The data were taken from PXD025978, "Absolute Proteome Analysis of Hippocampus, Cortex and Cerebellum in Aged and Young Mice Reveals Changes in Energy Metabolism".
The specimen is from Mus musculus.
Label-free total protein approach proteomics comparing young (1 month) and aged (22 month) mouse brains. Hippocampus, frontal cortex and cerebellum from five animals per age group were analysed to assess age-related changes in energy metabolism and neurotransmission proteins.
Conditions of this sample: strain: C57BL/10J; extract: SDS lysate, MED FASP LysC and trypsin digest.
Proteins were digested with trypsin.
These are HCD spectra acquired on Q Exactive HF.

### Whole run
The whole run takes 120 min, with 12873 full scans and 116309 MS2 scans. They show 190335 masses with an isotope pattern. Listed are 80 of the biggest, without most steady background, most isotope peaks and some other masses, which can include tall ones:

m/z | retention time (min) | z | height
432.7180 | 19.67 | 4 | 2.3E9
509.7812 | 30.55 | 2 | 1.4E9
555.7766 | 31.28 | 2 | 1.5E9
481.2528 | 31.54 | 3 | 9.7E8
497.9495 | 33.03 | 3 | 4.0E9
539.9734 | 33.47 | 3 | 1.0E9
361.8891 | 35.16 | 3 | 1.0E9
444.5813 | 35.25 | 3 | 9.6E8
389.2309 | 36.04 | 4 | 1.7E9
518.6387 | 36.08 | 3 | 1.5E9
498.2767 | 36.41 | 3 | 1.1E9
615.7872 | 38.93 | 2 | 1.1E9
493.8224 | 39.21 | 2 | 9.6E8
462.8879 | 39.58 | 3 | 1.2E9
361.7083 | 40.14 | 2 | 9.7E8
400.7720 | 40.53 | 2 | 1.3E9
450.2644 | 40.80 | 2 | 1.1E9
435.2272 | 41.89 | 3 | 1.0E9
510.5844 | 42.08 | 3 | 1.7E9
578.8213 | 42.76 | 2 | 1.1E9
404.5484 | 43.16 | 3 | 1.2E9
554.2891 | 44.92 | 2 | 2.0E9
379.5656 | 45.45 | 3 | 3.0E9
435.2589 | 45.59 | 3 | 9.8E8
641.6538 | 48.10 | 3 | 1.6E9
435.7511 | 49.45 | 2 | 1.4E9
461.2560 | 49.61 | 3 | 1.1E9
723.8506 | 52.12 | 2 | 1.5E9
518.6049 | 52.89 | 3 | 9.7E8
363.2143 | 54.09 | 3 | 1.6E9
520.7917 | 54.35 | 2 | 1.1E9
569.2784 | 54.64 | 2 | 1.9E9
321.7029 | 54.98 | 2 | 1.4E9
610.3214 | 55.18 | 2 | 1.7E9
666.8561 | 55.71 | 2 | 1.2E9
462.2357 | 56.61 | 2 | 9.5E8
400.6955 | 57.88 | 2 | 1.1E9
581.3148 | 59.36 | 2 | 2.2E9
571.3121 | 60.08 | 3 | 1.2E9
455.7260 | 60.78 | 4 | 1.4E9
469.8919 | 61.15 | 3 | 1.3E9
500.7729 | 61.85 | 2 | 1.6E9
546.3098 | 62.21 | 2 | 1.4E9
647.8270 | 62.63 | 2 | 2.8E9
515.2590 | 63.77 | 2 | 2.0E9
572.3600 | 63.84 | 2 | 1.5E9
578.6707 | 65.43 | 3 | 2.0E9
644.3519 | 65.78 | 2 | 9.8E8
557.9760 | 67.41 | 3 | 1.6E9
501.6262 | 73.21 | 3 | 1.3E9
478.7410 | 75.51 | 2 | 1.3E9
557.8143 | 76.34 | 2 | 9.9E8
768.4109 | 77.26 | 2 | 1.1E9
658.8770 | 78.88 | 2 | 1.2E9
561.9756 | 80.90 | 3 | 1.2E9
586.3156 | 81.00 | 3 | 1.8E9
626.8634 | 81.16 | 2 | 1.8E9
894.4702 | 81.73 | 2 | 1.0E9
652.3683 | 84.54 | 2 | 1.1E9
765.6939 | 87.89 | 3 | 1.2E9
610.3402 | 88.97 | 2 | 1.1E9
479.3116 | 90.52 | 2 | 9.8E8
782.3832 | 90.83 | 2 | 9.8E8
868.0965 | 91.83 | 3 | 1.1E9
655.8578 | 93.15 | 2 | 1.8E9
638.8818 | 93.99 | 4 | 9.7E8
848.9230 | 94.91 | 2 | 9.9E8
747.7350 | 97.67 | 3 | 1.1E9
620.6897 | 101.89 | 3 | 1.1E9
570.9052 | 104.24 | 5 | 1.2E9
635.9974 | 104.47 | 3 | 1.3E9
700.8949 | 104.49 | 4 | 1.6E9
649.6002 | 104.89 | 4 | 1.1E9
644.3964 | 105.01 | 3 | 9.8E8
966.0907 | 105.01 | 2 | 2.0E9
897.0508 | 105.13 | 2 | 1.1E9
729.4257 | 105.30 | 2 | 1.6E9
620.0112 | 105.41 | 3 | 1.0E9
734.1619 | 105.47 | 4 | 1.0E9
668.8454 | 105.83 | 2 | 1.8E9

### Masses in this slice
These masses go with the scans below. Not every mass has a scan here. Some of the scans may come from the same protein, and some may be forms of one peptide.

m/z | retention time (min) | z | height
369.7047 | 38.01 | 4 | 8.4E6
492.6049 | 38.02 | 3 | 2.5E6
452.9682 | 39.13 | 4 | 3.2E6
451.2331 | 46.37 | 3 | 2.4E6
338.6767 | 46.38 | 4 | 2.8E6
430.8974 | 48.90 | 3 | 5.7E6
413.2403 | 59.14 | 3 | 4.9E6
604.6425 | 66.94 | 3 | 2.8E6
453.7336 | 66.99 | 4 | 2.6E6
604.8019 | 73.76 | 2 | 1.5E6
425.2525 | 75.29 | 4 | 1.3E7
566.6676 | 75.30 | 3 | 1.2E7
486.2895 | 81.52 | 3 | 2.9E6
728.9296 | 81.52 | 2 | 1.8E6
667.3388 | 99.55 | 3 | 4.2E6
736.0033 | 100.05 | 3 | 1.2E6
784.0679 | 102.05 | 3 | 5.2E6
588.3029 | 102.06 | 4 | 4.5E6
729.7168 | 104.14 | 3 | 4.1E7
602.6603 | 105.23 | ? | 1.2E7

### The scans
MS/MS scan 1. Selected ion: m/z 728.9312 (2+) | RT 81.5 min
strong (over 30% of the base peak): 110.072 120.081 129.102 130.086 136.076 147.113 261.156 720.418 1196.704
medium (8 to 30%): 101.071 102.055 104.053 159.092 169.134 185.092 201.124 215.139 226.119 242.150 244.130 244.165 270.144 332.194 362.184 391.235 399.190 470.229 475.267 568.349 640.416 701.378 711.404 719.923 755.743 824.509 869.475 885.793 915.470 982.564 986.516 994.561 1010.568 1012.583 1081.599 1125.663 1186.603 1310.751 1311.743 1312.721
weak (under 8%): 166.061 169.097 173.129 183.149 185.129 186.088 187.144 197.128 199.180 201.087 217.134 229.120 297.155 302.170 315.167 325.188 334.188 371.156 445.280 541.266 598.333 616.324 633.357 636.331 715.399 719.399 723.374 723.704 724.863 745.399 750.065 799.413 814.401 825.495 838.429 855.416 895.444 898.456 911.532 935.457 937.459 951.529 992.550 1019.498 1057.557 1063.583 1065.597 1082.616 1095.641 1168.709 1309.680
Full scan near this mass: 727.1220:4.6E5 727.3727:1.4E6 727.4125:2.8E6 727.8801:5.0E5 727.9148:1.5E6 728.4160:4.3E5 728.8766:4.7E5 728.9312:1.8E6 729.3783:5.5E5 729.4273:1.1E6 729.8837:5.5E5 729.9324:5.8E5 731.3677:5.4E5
Assignments: 147.113 y1 | 261.156 y2 | 332.194 y3 | 445.280 y4 | 633.357 y6 | 201.087 b2 | 598.333 b5 | 824.509 b7 | 911.532 b8 | 1012.583 b9 | 1125.663 b10 | 1196.704 b11 | 1310.751 b12 | 129.102 y1-H2O | 130.086 y1-NH3 | 244.130 y2-NH3 | 315.167 y3-NH3 | 616.324 y6-NH3 | 994.561 b9-H2O | 102.055 a1 | 1168.709 a11 | 719.923 p-H2O 2+ | 720.418 p-NH3 2+ | 302.170 int IST | 101.071 imm Q
Hits:
#1 EALQRIISTLANK [0.99]
Protein: FSD1-like protein (Fsd1l, Q8BYN5)

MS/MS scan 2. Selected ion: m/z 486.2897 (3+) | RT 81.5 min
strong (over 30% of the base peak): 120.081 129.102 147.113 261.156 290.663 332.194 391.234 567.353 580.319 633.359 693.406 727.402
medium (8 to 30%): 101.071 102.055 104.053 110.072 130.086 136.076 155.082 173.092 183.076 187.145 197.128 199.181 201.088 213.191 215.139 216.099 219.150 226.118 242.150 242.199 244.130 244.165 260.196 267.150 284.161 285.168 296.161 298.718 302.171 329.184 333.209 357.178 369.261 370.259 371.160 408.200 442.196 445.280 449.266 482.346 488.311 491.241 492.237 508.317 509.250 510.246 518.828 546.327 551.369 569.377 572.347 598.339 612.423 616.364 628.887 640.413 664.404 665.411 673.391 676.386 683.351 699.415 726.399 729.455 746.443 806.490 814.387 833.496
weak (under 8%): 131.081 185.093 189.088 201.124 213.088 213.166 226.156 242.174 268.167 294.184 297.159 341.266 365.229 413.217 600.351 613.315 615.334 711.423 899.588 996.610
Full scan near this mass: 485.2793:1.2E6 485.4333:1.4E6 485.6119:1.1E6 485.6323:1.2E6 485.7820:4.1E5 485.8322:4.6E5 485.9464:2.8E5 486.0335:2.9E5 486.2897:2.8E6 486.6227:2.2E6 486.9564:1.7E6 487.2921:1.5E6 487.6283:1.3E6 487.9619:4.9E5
Same neutral mass as scan 1, at another charge and at about the same time. Shared peaks include scan 1's b2, y1, y2, y3, y4 and y6.
Assignments: 147.113 y1 | 261.156 y2 | 131.081 y2 2+ | 332.194 y3 | 445.280 y4 | 546.327 y5 | 633.359 y6 | 746.443 y7 | 508.317 y9 2+ | 572.347 y10 2+ | 628.887 y11 2+ | 664.404 y12 2+ | 201.088 b2 | 711.423 b6 | 129.102 y1-H2O | 130.086 y1-NH3 | 244.130 y2-NH3 | 183.076 b2-H2O | 296.161 b3-H2O | 580.319 b5-H2O | 290.663 b5-H2O 2+ | 693.406 b6-H2O | 806.490 b7-H2O | 102.055 a1 | 173.092 a2 | 284.161 int IST-H2O | 302.171 int IST | 101.071 imm Q
Hits:
#1 EALQRIISTLANK [0.99]
Protein: FSD1-like protein (Fsd1l, Q8BYN5)

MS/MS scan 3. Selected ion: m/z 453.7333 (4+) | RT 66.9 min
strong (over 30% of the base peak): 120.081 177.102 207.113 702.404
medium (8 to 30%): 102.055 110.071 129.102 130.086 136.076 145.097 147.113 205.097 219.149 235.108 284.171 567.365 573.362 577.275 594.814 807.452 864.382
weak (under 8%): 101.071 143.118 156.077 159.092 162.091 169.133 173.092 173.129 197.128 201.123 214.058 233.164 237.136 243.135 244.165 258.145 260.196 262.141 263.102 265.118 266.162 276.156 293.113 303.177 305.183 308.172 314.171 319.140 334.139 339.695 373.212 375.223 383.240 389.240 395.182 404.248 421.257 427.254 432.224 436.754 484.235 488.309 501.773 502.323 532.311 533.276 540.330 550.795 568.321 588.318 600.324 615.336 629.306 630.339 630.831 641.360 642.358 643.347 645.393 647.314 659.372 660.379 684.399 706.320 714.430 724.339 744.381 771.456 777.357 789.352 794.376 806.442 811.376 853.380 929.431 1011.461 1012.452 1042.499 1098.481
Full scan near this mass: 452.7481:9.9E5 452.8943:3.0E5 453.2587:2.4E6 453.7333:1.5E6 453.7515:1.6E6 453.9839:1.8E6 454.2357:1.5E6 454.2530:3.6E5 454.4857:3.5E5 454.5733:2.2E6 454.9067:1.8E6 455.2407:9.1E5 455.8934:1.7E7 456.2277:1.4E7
Assignments: 147.113 y1 | 284.171 y2 | 383.240 y3 | 567.365 y5 | 714.430 y6 | 771.456 y7 | 436.754 y8 2+ | 235.108 b2 | 811.376 b7 | 1098.481 b10 | 129.102 y1-H2O | 130.086 y1-NH3 | 266.162 y2-H2O | 629.306 y12-NH3 2+ | 207.113 a2 | 308.172 int AVH | 421.257 int IAVH | 102.055 imm E | 110.071 imm H | 120.081 imm F
Hits:
#1 SFFRASDETGFIAVHK [0.99]
Protein: Bifunctional epoxide hydrolase 2 (Ephx2, P34914)
Looks chimeric with: GFEALIEK [z=2] - 205.097 b2 | 276.156 y2 | 334.139 b3 | 389.240 y3 | 502.323 y4 | 573.362 y5 | 702.404 y6

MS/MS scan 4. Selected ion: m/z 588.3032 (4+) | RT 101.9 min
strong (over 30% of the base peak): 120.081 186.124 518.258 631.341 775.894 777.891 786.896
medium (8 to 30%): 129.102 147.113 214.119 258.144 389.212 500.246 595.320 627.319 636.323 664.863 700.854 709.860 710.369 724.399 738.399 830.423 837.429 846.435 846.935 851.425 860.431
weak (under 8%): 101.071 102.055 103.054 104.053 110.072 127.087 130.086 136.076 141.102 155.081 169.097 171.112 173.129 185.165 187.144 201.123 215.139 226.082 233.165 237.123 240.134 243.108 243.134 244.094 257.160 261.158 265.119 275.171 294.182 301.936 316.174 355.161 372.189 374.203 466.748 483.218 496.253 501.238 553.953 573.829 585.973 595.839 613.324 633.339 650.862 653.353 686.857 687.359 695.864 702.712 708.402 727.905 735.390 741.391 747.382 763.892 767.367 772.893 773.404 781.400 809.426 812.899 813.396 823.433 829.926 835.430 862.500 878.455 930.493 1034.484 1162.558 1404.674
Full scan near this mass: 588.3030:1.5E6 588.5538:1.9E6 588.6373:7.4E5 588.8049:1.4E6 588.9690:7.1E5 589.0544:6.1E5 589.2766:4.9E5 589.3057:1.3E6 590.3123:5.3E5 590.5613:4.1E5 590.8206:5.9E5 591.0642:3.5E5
Assignments: 147.113 y1 | 275.171 y2 | 389.212 y3 | 518.258 y4 | 631.341 y5 | 316.174 y5 2+ | 835.430 y7 | 466.748 y8 2+ | 747.382 y12 2+ | 812.899 y13 2+ | 702.712 y17 3+ | 613.324 b5 | 636.323 b10 2+ | 709.860 b11 2+ | 786.896 b13 2+ | 860.431 b14 2+ | 129.102 y1-H2O | 130.086 y1-NH3 | 257.160 y2-H2O | 258.144 y2-NH3 | 372.189 y3-NH3 | 500.246 y4-H2O | 496.253 b4-H2O | 595.320 b5-H2O | 708.402 b6-H2O | 627.319 b10-H2O 2+ | 700.854 b11-H2O 2+ | 777.891 b13-H2O 2+ | 851.425 b14-H2O 2+ | 102.055 a1 | 127.087 int PG-CO | 155.081 int PG | 215.139 int LE-CO | 226.082 int EN-H2O | 233.165 int FL-CO | 243.108 int NQ | 243.134 int LE | 244.094 int EN | 261.158 int FL | 101.071 imm Q | 104.053 imm M | 120.081 imm F | 710.369 b11 2+ isotope | 813.396 y13 2+ isotope
Hits:
#1 EDLRVLMEREFPGFLENQK [0.99]
Protein: Protein S100-A10 (S100a10, P08207)

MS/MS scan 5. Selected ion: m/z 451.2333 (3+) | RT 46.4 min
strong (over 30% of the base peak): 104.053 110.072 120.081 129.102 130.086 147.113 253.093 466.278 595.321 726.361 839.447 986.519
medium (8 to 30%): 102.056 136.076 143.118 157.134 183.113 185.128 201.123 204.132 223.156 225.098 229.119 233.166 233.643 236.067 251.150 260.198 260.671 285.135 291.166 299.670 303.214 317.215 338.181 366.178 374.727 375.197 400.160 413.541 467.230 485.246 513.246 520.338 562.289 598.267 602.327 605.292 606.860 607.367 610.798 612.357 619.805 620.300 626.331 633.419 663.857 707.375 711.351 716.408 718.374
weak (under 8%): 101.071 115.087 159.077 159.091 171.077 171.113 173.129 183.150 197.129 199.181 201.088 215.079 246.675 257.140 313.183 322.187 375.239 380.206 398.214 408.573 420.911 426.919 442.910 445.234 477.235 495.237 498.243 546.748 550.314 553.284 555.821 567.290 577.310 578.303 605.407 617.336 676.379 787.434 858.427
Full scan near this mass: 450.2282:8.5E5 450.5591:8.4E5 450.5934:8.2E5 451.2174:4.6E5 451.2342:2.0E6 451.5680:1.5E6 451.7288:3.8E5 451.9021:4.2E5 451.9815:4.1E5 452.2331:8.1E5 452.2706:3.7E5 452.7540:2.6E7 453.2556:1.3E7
Assignments: 147.113 y1 | 303.214 y2 | 466.278 y3 | 233.643 y3 2+ | 595.321 y4 | 726.361 y5 | 839.447 y6 | 986.519 y7 | 562.289 y8 2+ | 375.197 y8 3+ | 619.805 y9 2+ | 413.541 y9 3+ | 229.119 b2 | 366.178 b3 | 513.246 b4 | 626.331 b5 | 129.102 y1-H2O | 130.086 y1-NH3 | 577.310 y4-H2O | 485.246 y7-NH3 2+ | 553.284 y8-H2O 2+ | 610.798 y9-H2O 2+ | 495.237 b4-H2O | 201.123 a2 | 338.181 a3 | 445.234 p-H2O 3+ | 225.098 int DH-CO | 253.093 int DH | 257.140 int HF-CO | 285.135 int HF | 400.160 int DHF | 102.056 imm E | 104.053 imm M | 110.072 imm H | 120.081 imm F | 136.076 imm Y
Hits:
#1 IDHFIMEYRK [0.99]
Protein: FSD1-like protein (Fsd1l, Q8BYN5)

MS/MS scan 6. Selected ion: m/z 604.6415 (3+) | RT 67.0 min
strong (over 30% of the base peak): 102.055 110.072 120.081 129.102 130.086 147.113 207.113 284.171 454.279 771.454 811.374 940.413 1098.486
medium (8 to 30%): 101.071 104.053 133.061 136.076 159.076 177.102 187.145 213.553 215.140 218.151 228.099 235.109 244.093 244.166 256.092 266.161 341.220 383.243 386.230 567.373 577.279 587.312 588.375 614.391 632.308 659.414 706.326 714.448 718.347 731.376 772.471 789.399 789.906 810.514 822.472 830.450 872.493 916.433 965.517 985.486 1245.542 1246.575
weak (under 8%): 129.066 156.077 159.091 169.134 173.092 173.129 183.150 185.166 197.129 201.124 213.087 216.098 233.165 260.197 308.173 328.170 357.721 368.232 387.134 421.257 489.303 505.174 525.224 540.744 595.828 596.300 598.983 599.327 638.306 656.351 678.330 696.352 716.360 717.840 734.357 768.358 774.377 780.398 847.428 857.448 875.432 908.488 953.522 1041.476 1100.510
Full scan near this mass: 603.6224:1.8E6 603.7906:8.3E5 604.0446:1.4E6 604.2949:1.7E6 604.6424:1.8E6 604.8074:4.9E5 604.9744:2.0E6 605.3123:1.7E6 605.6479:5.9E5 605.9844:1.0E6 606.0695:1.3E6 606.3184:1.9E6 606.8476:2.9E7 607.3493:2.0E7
The same neutral mass as scan 3, at another charge and at about the same time. Recurring here: that scan's b2, b7, b10, y1, y2, y3 and y7.
Assignments: 147.113 y1 | 284.171 y2 | 383.243 y3 | 454.279 y4 | 357.721 y6 2+ | 771.454 y7 | 386.230 y7 2+ | 872.493 y8 | 789.399 y14 2+ | 235.109 b2 | 696.352 b6 | 811.374 b7 | 940.413 b8 | 1041.476 b9 | 1098.486 b10 | 1245.542 b11 | 129.102 y1-H2O | 130.086 y1-NH3 | 266.161 y2-H2O | 780.398 y14-H2O 2+ | 678.330 b6-H2O | 540.744 b10-H2O 2+ | 706.326 b13-H2O 2+ | 207.113 a2 | 159.076 int AS | 308.173 int AVH | 421.257 int IAVH | 102.055 imm E | 110.072 imm H | 120.081 imm F | 789.906 y14 2+ isotope
Hits:
#1 SFFRASDETGFIAVHK [0.99]
Protein: Bifunctional epoxide hydrolase 2 (Ephx2, P34914)

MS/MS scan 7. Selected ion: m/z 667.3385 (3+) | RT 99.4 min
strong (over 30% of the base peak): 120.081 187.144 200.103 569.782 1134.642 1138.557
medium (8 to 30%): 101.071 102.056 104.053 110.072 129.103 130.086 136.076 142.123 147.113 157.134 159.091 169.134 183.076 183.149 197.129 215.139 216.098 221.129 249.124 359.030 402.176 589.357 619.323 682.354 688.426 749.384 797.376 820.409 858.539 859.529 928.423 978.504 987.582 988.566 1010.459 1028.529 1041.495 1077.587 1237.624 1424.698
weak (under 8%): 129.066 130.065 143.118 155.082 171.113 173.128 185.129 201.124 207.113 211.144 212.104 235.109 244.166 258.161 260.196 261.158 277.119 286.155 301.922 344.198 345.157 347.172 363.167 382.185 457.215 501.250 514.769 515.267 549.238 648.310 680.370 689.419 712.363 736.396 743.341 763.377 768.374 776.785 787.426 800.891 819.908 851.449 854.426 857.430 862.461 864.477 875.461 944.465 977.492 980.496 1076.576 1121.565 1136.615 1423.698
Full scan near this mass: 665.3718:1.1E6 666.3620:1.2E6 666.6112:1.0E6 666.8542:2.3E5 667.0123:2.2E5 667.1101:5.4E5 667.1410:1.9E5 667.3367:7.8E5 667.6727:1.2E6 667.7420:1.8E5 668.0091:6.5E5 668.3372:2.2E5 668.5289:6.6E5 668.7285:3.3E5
Assignments: 147.113 y1 | 682.354 y5 | 797.376 y6 | 928.423 y7 | 1041.495 y8 | 1138.557 y9 | 569.782 y9 2+ | 1237.624 y10 | 619.323 y10 2+ | 1423.698 y11 | 712.363 y11 2+ | 819.908 y13 2+ | 215.139 b2 | 763.377 b6 | 862.461 b7 | 129.103 y1-H2O | 130.086 y1-NH3 | 197.129 b2-H2O | 344.198 b3-H2O | 187.144 a2 | 183.149 int PL-CO | 207.113 int FS-CO | 211.144 int PL | 216.098 int SQ | 221.129 int TF-CO | 235.109 int FS | 249.124 int TF | 258.161 int WV-CO | 286.155 int WV | 345.157 int FSQ-H2O | 363.167 int FSQ | 402.176 int SQW | 457.215 int PLMD | 501.250 int SQWV | 101.071 imm Q | 102.056 imm E | 104.053 imm M | 120.081 imm F | 136.076 imm Y | 159.091 imm W
Hits:
#1 ITFSQWVPLMDESYRK [0.99]
Protein: Bifunctional epoxide hydrolase 2 (Ephx2, P34914)

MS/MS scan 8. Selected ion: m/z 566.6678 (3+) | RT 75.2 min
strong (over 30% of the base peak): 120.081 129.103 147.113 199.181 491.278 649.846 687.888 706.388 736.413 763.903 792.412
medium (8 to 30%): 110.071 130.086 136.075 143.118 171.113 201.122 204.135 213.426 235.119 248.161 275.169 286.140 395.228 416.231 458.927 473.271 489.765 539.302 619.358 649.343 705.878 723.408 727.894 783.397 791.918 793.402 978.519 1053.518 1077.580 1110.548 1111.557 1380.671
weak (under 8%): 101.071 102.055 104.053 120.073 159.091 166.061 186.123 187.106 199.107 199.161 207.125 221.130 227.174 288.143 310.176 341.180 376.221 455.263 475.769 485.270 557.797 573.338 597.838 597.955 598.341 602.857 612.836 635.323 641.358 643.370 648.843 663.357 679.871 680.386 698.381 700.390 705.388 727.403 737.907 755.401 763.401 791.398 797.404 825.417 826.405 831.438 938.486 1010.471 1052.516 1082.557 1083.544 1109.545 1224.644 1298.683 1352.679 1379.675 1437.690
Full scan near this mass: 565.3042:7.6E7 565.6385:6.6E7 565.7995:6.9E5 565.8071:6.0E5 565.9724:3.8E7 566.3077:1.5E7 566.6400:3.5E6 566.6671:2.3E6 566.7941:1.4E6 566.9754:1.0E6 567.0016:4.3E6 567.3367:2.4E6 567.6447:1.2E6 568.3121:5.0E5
Assignments: 147.113 y1 | 248.161 y2 | 395.228 y3 | 641.358 y5 | 698.381 y6 | 619.358 y11 2+ | 687.888 y12 2+ | 458.927 y12 3+ | 736.413 y13 2+ | 491.278 y13 3+ | 227.174 b2 | 602.857 b11 2+ | 129.103 y1-H2O | 130.086 y1-NH3 | 680.386 y6-H2O | 341.180 y6-NH3 2+ | 727.403 y13-H2O 2+ | 727.894 y13-NH3 2+ | 643.370 b12-H2O 2+ | 199.181 a2 | 110.071 imm H | 120.081 imm F
Hits:
#1 LLPHIRGNVGFVFTK [0.99]
Protein: Large ribosomal subunit protein uL10 (Rplp0, P14869)
Looks chimeric with: LGDICTSLRYVPTAGK [z=3] - 171.113 b2 | 204.135 y2 | 275.169 y3 | 286.140 b3 | 376.221 y4 | 473.271 y5

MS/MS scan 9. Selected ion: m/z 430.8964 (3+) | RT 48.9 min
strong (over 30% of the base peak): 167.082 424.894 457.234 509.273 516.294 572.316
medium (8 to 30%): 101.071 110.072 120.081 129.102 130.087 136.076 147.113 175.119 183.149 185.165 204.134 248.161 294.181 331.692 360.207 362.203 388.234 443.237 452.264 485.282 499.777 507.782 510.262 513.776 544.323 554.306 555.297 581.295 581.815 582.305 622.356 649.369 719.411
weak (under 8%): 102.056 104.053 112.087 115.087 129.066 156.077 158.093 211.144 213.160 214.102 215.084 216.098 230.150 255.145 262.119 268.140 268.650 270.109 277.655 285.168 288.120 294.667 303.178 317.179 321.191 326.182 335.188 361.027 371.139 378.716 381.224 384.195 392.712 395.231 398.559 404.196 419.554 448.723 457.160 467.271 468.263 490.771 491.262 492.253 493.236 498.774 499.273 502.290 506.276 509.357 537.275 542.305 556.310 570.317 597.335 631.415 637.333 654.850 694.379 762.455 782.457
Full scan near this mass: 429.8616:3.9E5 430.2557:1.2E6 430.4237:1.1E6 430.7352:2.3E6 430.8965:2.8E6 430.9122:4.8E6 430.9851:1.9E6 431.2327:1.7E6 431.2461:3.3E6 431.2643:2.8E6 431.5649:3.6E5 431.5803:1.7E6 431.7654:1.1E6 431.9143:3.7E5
Assignments: 175.119 y1 | 506.276 y4 | 331.692 y5 2+ | 388.234 y6 2+ | 452.264 y7 2+ | 516.294 y8 2+ | 581.815 y9 2+ | 158.093 y1-NH3 | 507.782 y8-NH3 2+ | 371.139 b3-NH3 | 493.236 b8-H2O 2+ | 101.071 a1 | 424.894 p-H2O 3+ | 104.053 imm M | 112.087 imm R-NH3
Hits:
#1 QMQQIRMSLR [0.99]
Protein: Large ribosomal subunit protein uL10 (Rplp0, P14869)
Looks chimeric with: QRISSPLFNTK [z=3] - 147.113 y1 | 248.161 y2 | 285.168 b2 | 362.203 y3 | 485.282 b4 | 509.273 y4 | 572.316 b5 | 622.356 y5 | 719.411 y6 | 782.457 b7

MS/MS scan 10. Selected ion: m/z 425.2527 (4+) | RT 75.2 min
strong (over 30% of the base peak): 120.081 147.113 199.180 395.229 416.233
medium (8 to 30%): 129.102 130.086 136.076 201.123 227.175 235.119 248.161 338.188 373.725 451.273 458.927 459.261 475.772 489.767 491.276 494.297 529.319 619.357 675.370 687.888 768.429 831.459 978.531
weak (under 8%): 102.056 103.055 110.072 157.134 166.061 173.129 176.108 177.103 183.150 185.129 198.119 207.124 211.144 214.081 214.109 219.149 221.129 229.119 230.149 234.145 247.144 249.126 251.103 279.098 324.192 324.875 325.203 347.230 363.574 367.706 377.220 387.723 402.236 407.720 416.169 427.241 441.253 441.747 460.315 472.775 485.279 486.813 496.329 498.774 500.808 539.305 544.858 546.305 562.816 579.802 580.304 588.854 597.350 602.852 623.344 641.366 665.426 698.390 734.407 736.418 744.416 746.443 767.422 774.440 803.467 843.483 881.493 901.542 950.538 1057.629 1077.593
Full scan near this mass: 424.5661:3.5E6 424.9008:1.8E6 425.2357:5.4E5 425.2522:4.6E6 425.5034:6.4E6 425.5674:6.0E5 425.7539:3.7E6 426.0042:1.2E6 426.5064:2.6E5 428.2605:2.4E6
Same neutral mass as scan 8, in a different charge state and at about the same time. Shared peaks include that scan's y3, y5, y6, y11 2+, y12 2+, y12 3+, y13 2+ and y13 3+.
Assignments: 147.113 y1 | 248.161 y2 | 395.229 y3 | 198.119 y3 2+ | 494.297 y4 | 641.366 y5 | 698.390 y6 | 562.816 y10 2+ | 619.357 y11 2+ | 687.888 y12 2+ | 458.927 y12 3+ | 736.418 y13 2+ | 491.276 y13 3+ | 227.175 b2 | 901.542 b8 | 451.273 b8 2+ | 500.808 b9 2+ | 1057.629 b10 | 529.319 b10 2+ | 602.852 b11 2+ | 402.236 b11 3+ | 129.102 y1-H2O | 130.086 y1-NH3 | 230.149 y2-H2O | 377.220 y3-H2O | 199.180 a2 | 183.150 int LP-CO | 207.124 int PH-CO | 211.144 int LP | 219.149 int FV-CO | 221.129 int FT-CO | 235.119 int PH | 247.144 int FV | 249.126 int FT | 427.241 int RGNV | 675.370 int PHIRGN | 110.072 imm H | 120.081 imm F | 459.261 y12 3+ isotope
Hits:
#1 LLPHIRGNVGFVFTK [0.99]
Protein: Large ribosomal subunit protein uL10 (Rplp0, P14869)

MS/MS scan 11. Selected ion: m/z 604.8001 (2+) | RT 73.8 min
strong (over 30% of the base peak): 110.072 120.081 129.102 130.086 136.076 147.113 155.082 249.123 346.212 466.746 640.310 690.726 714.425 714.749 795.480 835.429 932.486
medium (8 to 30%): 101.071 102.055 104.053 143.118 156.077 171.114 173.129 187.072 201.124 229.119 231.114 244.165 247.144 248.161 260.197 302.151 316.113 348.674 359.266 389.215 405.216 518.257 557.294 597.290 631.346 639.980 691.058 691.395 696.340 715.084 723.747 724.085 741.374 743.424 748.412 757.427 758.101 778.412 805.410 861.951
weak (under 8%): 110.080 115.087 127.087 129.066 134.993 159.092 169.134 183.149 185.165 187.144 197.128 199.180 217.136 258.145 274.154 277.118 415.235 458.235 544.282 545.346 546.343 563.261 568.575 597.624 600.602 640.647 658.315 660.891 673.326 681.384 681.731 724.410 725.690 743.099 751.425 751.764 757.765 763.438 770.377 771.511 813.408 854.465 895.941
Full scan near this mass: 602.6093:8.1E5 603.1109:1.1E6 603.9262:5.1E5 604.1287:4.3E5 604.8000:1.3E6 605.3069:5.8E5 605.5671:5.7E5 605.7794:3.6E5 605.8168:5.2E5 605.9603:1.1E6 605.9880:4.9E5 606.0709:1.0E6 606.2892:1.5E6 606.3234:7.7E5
Compared with scan 4, this peptide measures about 1141.60 Da lighter. Shared peaks include that scan's y1, y3, y4, y5, y7 and y8 2+.
Assignments: 147.113 y1 | 389.215 y3 | 518.257 y4 | 631.346 y5 | 778.412 y6 | 835.429 y7 | 932.486 y8 | 466.746 y8 2+ | 277.118 b2 | 129.102 y1-H2O | 130.086 y1-NH3 | 258.145 y2-NH3 | 458.235 y8-NH3 2+ | 102.055 a1 | 249.123 a2 | 302.151 int FPG | 415.235 int PGFL | 544.282 int PGFLE | 101.071 imm Q | 120.081 imm F
Hits:
#1 EFPGFLENQK [0.99]
Protein: Protein S100-A10 (S100a10, P08207)

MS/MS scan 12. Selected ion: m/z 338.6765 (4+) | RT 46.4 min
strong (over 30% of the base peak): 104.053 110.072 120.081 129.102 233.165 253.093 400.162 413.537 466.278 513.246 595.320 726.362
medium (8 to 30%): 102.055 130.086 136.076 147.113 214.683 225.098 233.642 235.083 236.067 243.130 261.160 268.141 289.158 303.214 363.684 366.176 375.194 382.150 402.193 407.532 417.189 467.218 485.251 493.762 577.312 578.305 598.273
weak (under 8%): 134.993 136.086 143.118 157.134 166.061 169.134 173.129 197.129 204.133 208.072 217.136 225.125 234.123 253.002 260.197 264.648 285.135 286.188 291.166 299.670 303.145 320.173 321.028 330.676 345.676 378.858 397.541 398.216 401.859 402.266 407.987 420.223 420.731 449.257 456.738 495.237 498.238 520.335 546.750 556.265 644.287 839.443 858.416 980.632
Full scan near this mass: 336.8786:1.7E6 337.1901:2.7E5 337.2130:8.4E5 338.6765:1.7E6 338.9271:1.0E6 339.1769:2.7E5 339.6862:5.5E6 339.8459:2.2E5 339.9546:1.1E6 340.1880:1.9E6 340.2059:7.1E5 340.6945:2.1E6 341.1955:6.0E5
Same neutral mass as scan 5, at another charge and at about the same time. Shared peaks include scan 5's y2, y3, y3 2+, y4, y5, y6, y8 3+ and y9 3+.
Assignments: 147.113 y1 | 303.214 y2 | 466.278 y3 | 233.642 y3 2+ | 595.320 y4 | 726.362 y5 | 363.684 y5 2+ | 839.443 y6 | 420.223 y6 2+ | 493.762 y7 2+ | 375.194 y8 3+ | 413.537 y9 3+ | 366.176 b3 | 513.246 b4 | 129.102 y1-H2O | 130.086 y1-NH3 | 286.188 y2-NH3 | 577.312 y4-H2O | 289.158 y4-H2O 2+ | 485.251 y7-NH3 2+ | 495.237 b4-H2O | 225.098 int DH-CO | 233.165 int FI-CO | 253.093 int DH | 261.160 int FI | 285.135 int HF | 320.173 int YR | 398.216 int HFI | 400.162 int DHF | 102.055 imm E | 104.053 imm M | 110.072 imm H | 120.081 imm F | 136.076 imm Y
Hits:
#1 IDHFIMEYRK [0.99]
Protein: FSD1-like protein (Fsd1l, Q8BYN5)

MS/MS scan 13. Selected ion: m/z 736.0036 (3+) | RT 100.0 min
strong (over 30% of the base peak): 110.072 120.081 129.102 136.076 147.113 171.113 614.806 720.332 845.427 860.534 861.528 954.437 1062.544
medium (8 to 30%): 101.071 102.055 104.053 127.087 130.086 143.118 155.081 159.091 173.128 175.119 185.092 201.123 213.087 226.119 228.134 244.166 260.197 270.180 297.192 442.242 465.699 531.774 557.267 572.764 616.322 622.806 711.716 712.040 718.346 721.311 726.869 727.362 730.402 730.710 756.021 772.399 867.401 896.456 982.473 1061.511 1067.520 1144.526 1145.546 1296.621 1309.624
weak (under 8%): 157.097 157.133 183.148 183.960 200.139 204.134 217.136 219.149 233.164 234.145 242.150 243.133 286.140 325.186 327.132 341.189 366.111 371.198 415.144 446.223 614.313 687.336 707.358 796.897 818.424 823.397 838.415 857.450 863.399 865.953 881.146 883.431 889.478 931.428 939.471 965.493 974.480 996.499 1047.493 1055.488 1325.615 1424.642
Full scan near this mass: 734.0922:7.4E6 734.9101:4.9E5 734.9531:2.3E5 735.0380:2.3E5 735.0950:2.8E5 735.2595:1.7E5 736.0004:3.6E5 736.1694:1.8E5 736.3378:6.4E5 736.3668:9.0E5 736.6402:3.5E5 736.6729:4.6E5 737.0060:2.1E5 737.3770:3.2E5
Assignments: 147.113 y1 | 234.145 y2 | 371.198 y3 | 442.242 y4 | 557.267 y5 | 720.332 y6 | 867.401 y7 | 954.437 y8 | 1067.520 y9 | 1309.624 y12 | 1424.642 y13 | 171.113 b2 | 270.180 b3 | 129.102 y1-H2O | 130.086 y1-NH3 | 143.118 a2 | 366.111 int FCD | 101.071 imm Q | 110.072 imm H | 120.081 imm F | 136.076 imm Y
Hits:
#1 IGVFCDFDGGQLSFYDAHSK [0.99]
Protein: FSD1-like protein (Fsd1l, Q8BYN5)

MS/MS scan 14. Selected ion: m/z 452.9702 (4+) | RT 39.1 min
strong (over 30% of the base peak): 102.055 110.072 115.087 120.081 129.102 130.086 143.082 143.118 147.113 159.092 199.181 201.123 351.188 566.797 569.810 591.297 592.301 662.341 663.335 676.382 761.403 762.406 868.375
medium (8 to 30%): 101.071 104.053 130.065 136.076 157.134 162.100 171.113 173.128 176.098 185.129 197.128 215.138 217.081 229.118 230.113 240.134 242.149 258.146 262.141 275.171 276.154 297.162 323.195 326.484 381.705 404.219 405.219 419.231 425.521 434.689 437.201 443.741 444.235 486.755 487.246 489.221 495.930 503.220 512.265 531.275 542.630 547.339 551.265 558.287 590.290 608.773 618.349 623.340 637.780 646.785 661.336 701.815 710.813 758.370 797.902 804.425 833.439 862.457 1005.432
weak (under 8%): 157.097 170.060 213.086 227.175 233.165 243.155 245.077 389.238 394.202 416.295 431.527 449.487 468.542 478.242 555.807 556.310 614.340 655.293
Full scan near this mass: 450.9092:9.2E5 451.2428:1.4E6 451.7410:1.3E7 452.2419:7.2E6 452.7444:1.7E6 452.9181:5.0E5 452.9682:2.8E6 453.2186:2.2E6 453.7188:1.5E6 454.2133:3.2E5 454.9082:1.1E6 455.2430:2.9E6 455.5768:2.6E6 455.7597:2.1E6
Assignments: 147.113 y1 | 276.154 y2 | 389.238 y3 | 618.349 y5 | 804.425 y6 | 551.265 y9 2+ | 608.773 y10 2+ | 351.188 b3 | 176.098 b3 2+ | 297.162 b5 2+ | 868.375 b8 | 434.689 b8 2+ | 1005.432 b9 | 503.220 b9 2+ | 646.785 b11 2+ | 431.527 b11 3+ | 710.813 b12 2+ | 129.102 y1-H2O | 130.086 y1-NH3 | 258.146 y2-H2O | 394.202 y6-NH3 2+ | 637.780 b11-H2O 2+ | 701.815 b12-H2O 2+ | 323.195 a3 | 101.071 imm Q | 102.055 imm E | 110.072 imm H | 159.092 imm W
Hits:
#1 RGHIEDCGHWTQIEK [0.99]
Protein: Bifunctional epoxide hydrolase 2 (Ephx2, P34914)

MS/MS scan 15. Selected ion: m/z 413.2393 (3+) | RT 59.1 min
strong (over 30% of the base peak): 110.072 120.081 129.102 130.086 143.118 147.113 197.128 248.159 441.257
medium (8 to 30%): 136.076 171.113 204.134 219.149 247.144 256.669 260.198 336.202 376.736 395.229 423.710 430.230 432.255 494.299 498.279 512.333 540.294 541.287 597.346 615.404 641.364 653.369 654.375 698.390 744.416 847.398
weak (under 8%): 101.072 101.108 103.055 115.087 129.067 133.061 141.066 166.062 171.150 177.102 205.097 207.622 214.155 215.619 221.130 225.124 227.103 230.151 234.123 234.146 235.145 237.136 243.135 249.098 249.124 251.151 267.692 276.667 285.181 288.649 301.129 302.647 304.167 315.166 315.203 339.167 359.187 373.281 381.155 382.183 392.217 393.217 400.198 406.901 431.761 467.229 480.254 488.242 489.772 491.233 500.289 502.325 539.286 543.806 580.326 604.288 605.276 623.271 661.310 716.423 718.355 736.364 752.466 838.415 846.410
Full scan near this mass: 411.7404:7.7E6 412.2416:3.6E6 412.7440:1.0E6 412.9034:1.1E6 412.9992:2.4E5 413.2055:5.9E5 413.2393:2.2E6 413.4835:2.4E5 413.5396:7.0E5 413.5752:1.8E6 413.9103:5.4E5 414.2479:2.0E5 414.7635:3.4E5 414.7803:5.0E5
Against scan 8, the neutral mass is about 460.29 Da lighter. The peaks in common include that scan's y1, y2, y3, y5 and y6.
Assignments: 147.113 y1 | 248.159 y2 | 395.229 y3 | 494.299 y4 | 641.364 y5 | 698.390 y6 | 441.257 b4 | 221.130 b4 2+ | 597.346 b6 | 744.416 b7 | 129.102 y1-H2O | 130.086 y1-NH3 | 230.151 y2-H2O | 580.326 b6-NH3 | 716.423 a7 | 304.167 int VGF | 101.108 imm K | 120.081 imm F
Hits:
#1 IRGNVGFVFTK [0.98]
Protein: Large ribosomal subunit protein uL10 (Rplp0, P14869)

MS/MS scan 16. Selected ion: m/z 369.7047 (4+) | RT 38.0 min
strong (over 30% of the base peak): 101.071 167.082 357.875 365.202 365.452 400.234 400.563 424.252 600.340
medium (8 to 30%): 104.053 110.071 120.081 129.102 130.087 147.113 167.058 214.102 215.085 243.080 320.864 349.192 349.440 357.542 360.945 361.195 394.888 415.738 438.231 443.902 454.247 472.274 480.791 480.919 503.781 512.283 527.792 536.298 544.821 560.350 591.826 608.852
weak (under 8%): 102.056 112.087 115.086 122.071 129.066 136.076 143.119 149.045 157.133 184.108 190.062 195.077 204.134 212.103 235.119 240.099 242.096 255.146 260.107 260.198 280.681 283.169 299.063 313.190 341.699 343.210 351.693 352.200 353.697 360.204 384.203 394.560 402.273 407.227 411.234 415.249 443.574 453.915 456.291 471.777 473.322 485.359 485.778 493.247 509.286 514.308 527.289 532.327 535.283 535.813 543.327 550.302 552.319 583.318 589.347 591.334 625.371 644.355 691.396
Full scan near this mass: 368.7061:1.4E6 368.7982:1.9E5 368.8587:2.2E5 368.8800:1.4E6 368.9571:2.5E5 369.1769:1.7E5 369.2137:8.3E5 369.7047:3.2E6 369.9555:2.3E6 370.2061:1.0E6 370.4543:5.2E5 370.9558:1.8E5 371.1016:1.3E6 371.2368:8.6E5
Against scan 9, this peptide measures about 185.12 Da heavier. Shifted by that mass, divided by the ion's charge: scan 9's y4 to 691.396 (y6 here), y5 2+ to 424.252 (y7 2+ here), y6 2+ to 480.791 (y8 2+ here), y7 2+ to 544.821 (y9 2+ here), y8 2+ to 608.852 (y10 2+ here).
Assignments: 147.113 y1 | 204.134 y2 | 473.322 y4 | 560.350 y5 | 280.681 y5 2+ | 691.396 y6 | 424.252 y7 2+ | 283.169 y7 3+ | 480.791 y8 2+ | 320.864 y8 3+ | 544.821 y9 2+ | 608.852 y10 2+ | 260.107 b2 | 443.902 b11 3+ | 129.102 y1-H2O | 130.087 y1-NH3 | 343.210 y3-NH3 | 456.291 y4-NH3 | 543.327 y5-NH3 | 415.249 y7-H2O 2+ | 415.738 y7-NH3 2+ | 472.274 y8-NH3 2+ | 535.813 y9-H2O 2+ | 600.340 y10-NH3 2+ | 242.096 b2-H2O | 243.080 b2-NH3 | 384.203 b6-H2O 2+ | 493.247 b8-H2O 2+ | 101.071 a1 | 365.202 p-H2O 4+ | 365.452 p-NH3 4+ | 104.053 imm M | 112.087 imm R-NH3
Hits:
#1 QMQQIRMSLRGK [0.99]
Protein: Large ribosomal subunit protein uL10 (Rplp0, P14869)

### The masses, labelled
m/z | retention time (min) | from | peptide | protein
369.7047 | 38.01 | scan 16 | QMQQIRMSLRGK | Rplp0
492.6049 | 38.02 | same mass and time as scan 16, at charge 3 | QMQQIRMSLRGK | Rplp0
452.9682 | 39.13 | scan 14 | RGHIEDCGHWTQIEK | Ephx2
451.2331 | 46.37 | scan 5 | IDHFIMEYRK | Fsd1l
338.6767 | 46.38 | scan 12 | IDHFIMEYRK | Fsd1l
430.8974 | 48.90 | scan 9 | QMQQIRMSLR | Rplp0
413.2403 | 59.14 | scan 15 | IRGNVGFVFTK | Rplp0
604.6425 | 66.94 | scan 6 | SFFRASDETGFIAVHK | Ephx2
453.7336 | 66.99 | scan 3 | SFFRASDETGFIAVHK | Ephx2
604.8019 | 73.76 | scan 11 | EFPGFLENQK | S100a10
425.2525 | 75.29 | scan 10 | LLPHIRGNVGFVFTK | Rplp0
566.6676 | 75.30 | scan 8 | LLPHIRGNVGFVFTK | Rplp0
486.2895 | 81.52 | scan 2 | EALQRIISTLANK | Fsd1l
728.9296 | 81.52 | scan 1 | EALQRIISTLANK | Fsd1l
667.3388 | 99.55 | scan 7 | ITFSQWVPLMDESYRK | Ephx2
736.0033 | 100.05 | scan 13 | IGVFCDFDGGQLSFYDAHSK | Fsd1l
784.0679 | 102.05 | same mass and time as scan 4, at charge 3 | EDLRVLMEREFPGFLENQK | S100a10
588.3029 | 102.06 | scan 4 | EDLRVLMEREFPGFLENQK | S100a10
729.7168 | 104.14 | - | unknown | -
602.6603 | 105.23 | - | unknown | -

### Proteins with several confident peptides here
- Scans 1, 2, 5, 12 and 13: 3 peptides of FSD1-like protein (Fsd1l, Q8BYN5). These scans cover residues 6-18, 195-204 and 429-448 of its 507 residues.
- Scans 3, 6, 7 and 14: 3 peptides of Bifunctional epoxide hydrolase 2 (Ephx2, P34914). These scans cover residues 58-73, 405-420 and 515-529 of its 554 residues.
- Scans 4 and 11: 2 peptides of Protein S100-A10 (S100a10, P08207). These scans cover residues 29-47 of its 97 residues.
- Scans 8, 9, 10, 15 and 16: 4 peptides of Large ribosomal subunit protein uL10 (Rplp0, P14869). These scans cover residues 39-50 and 78-92 of its 317 residues.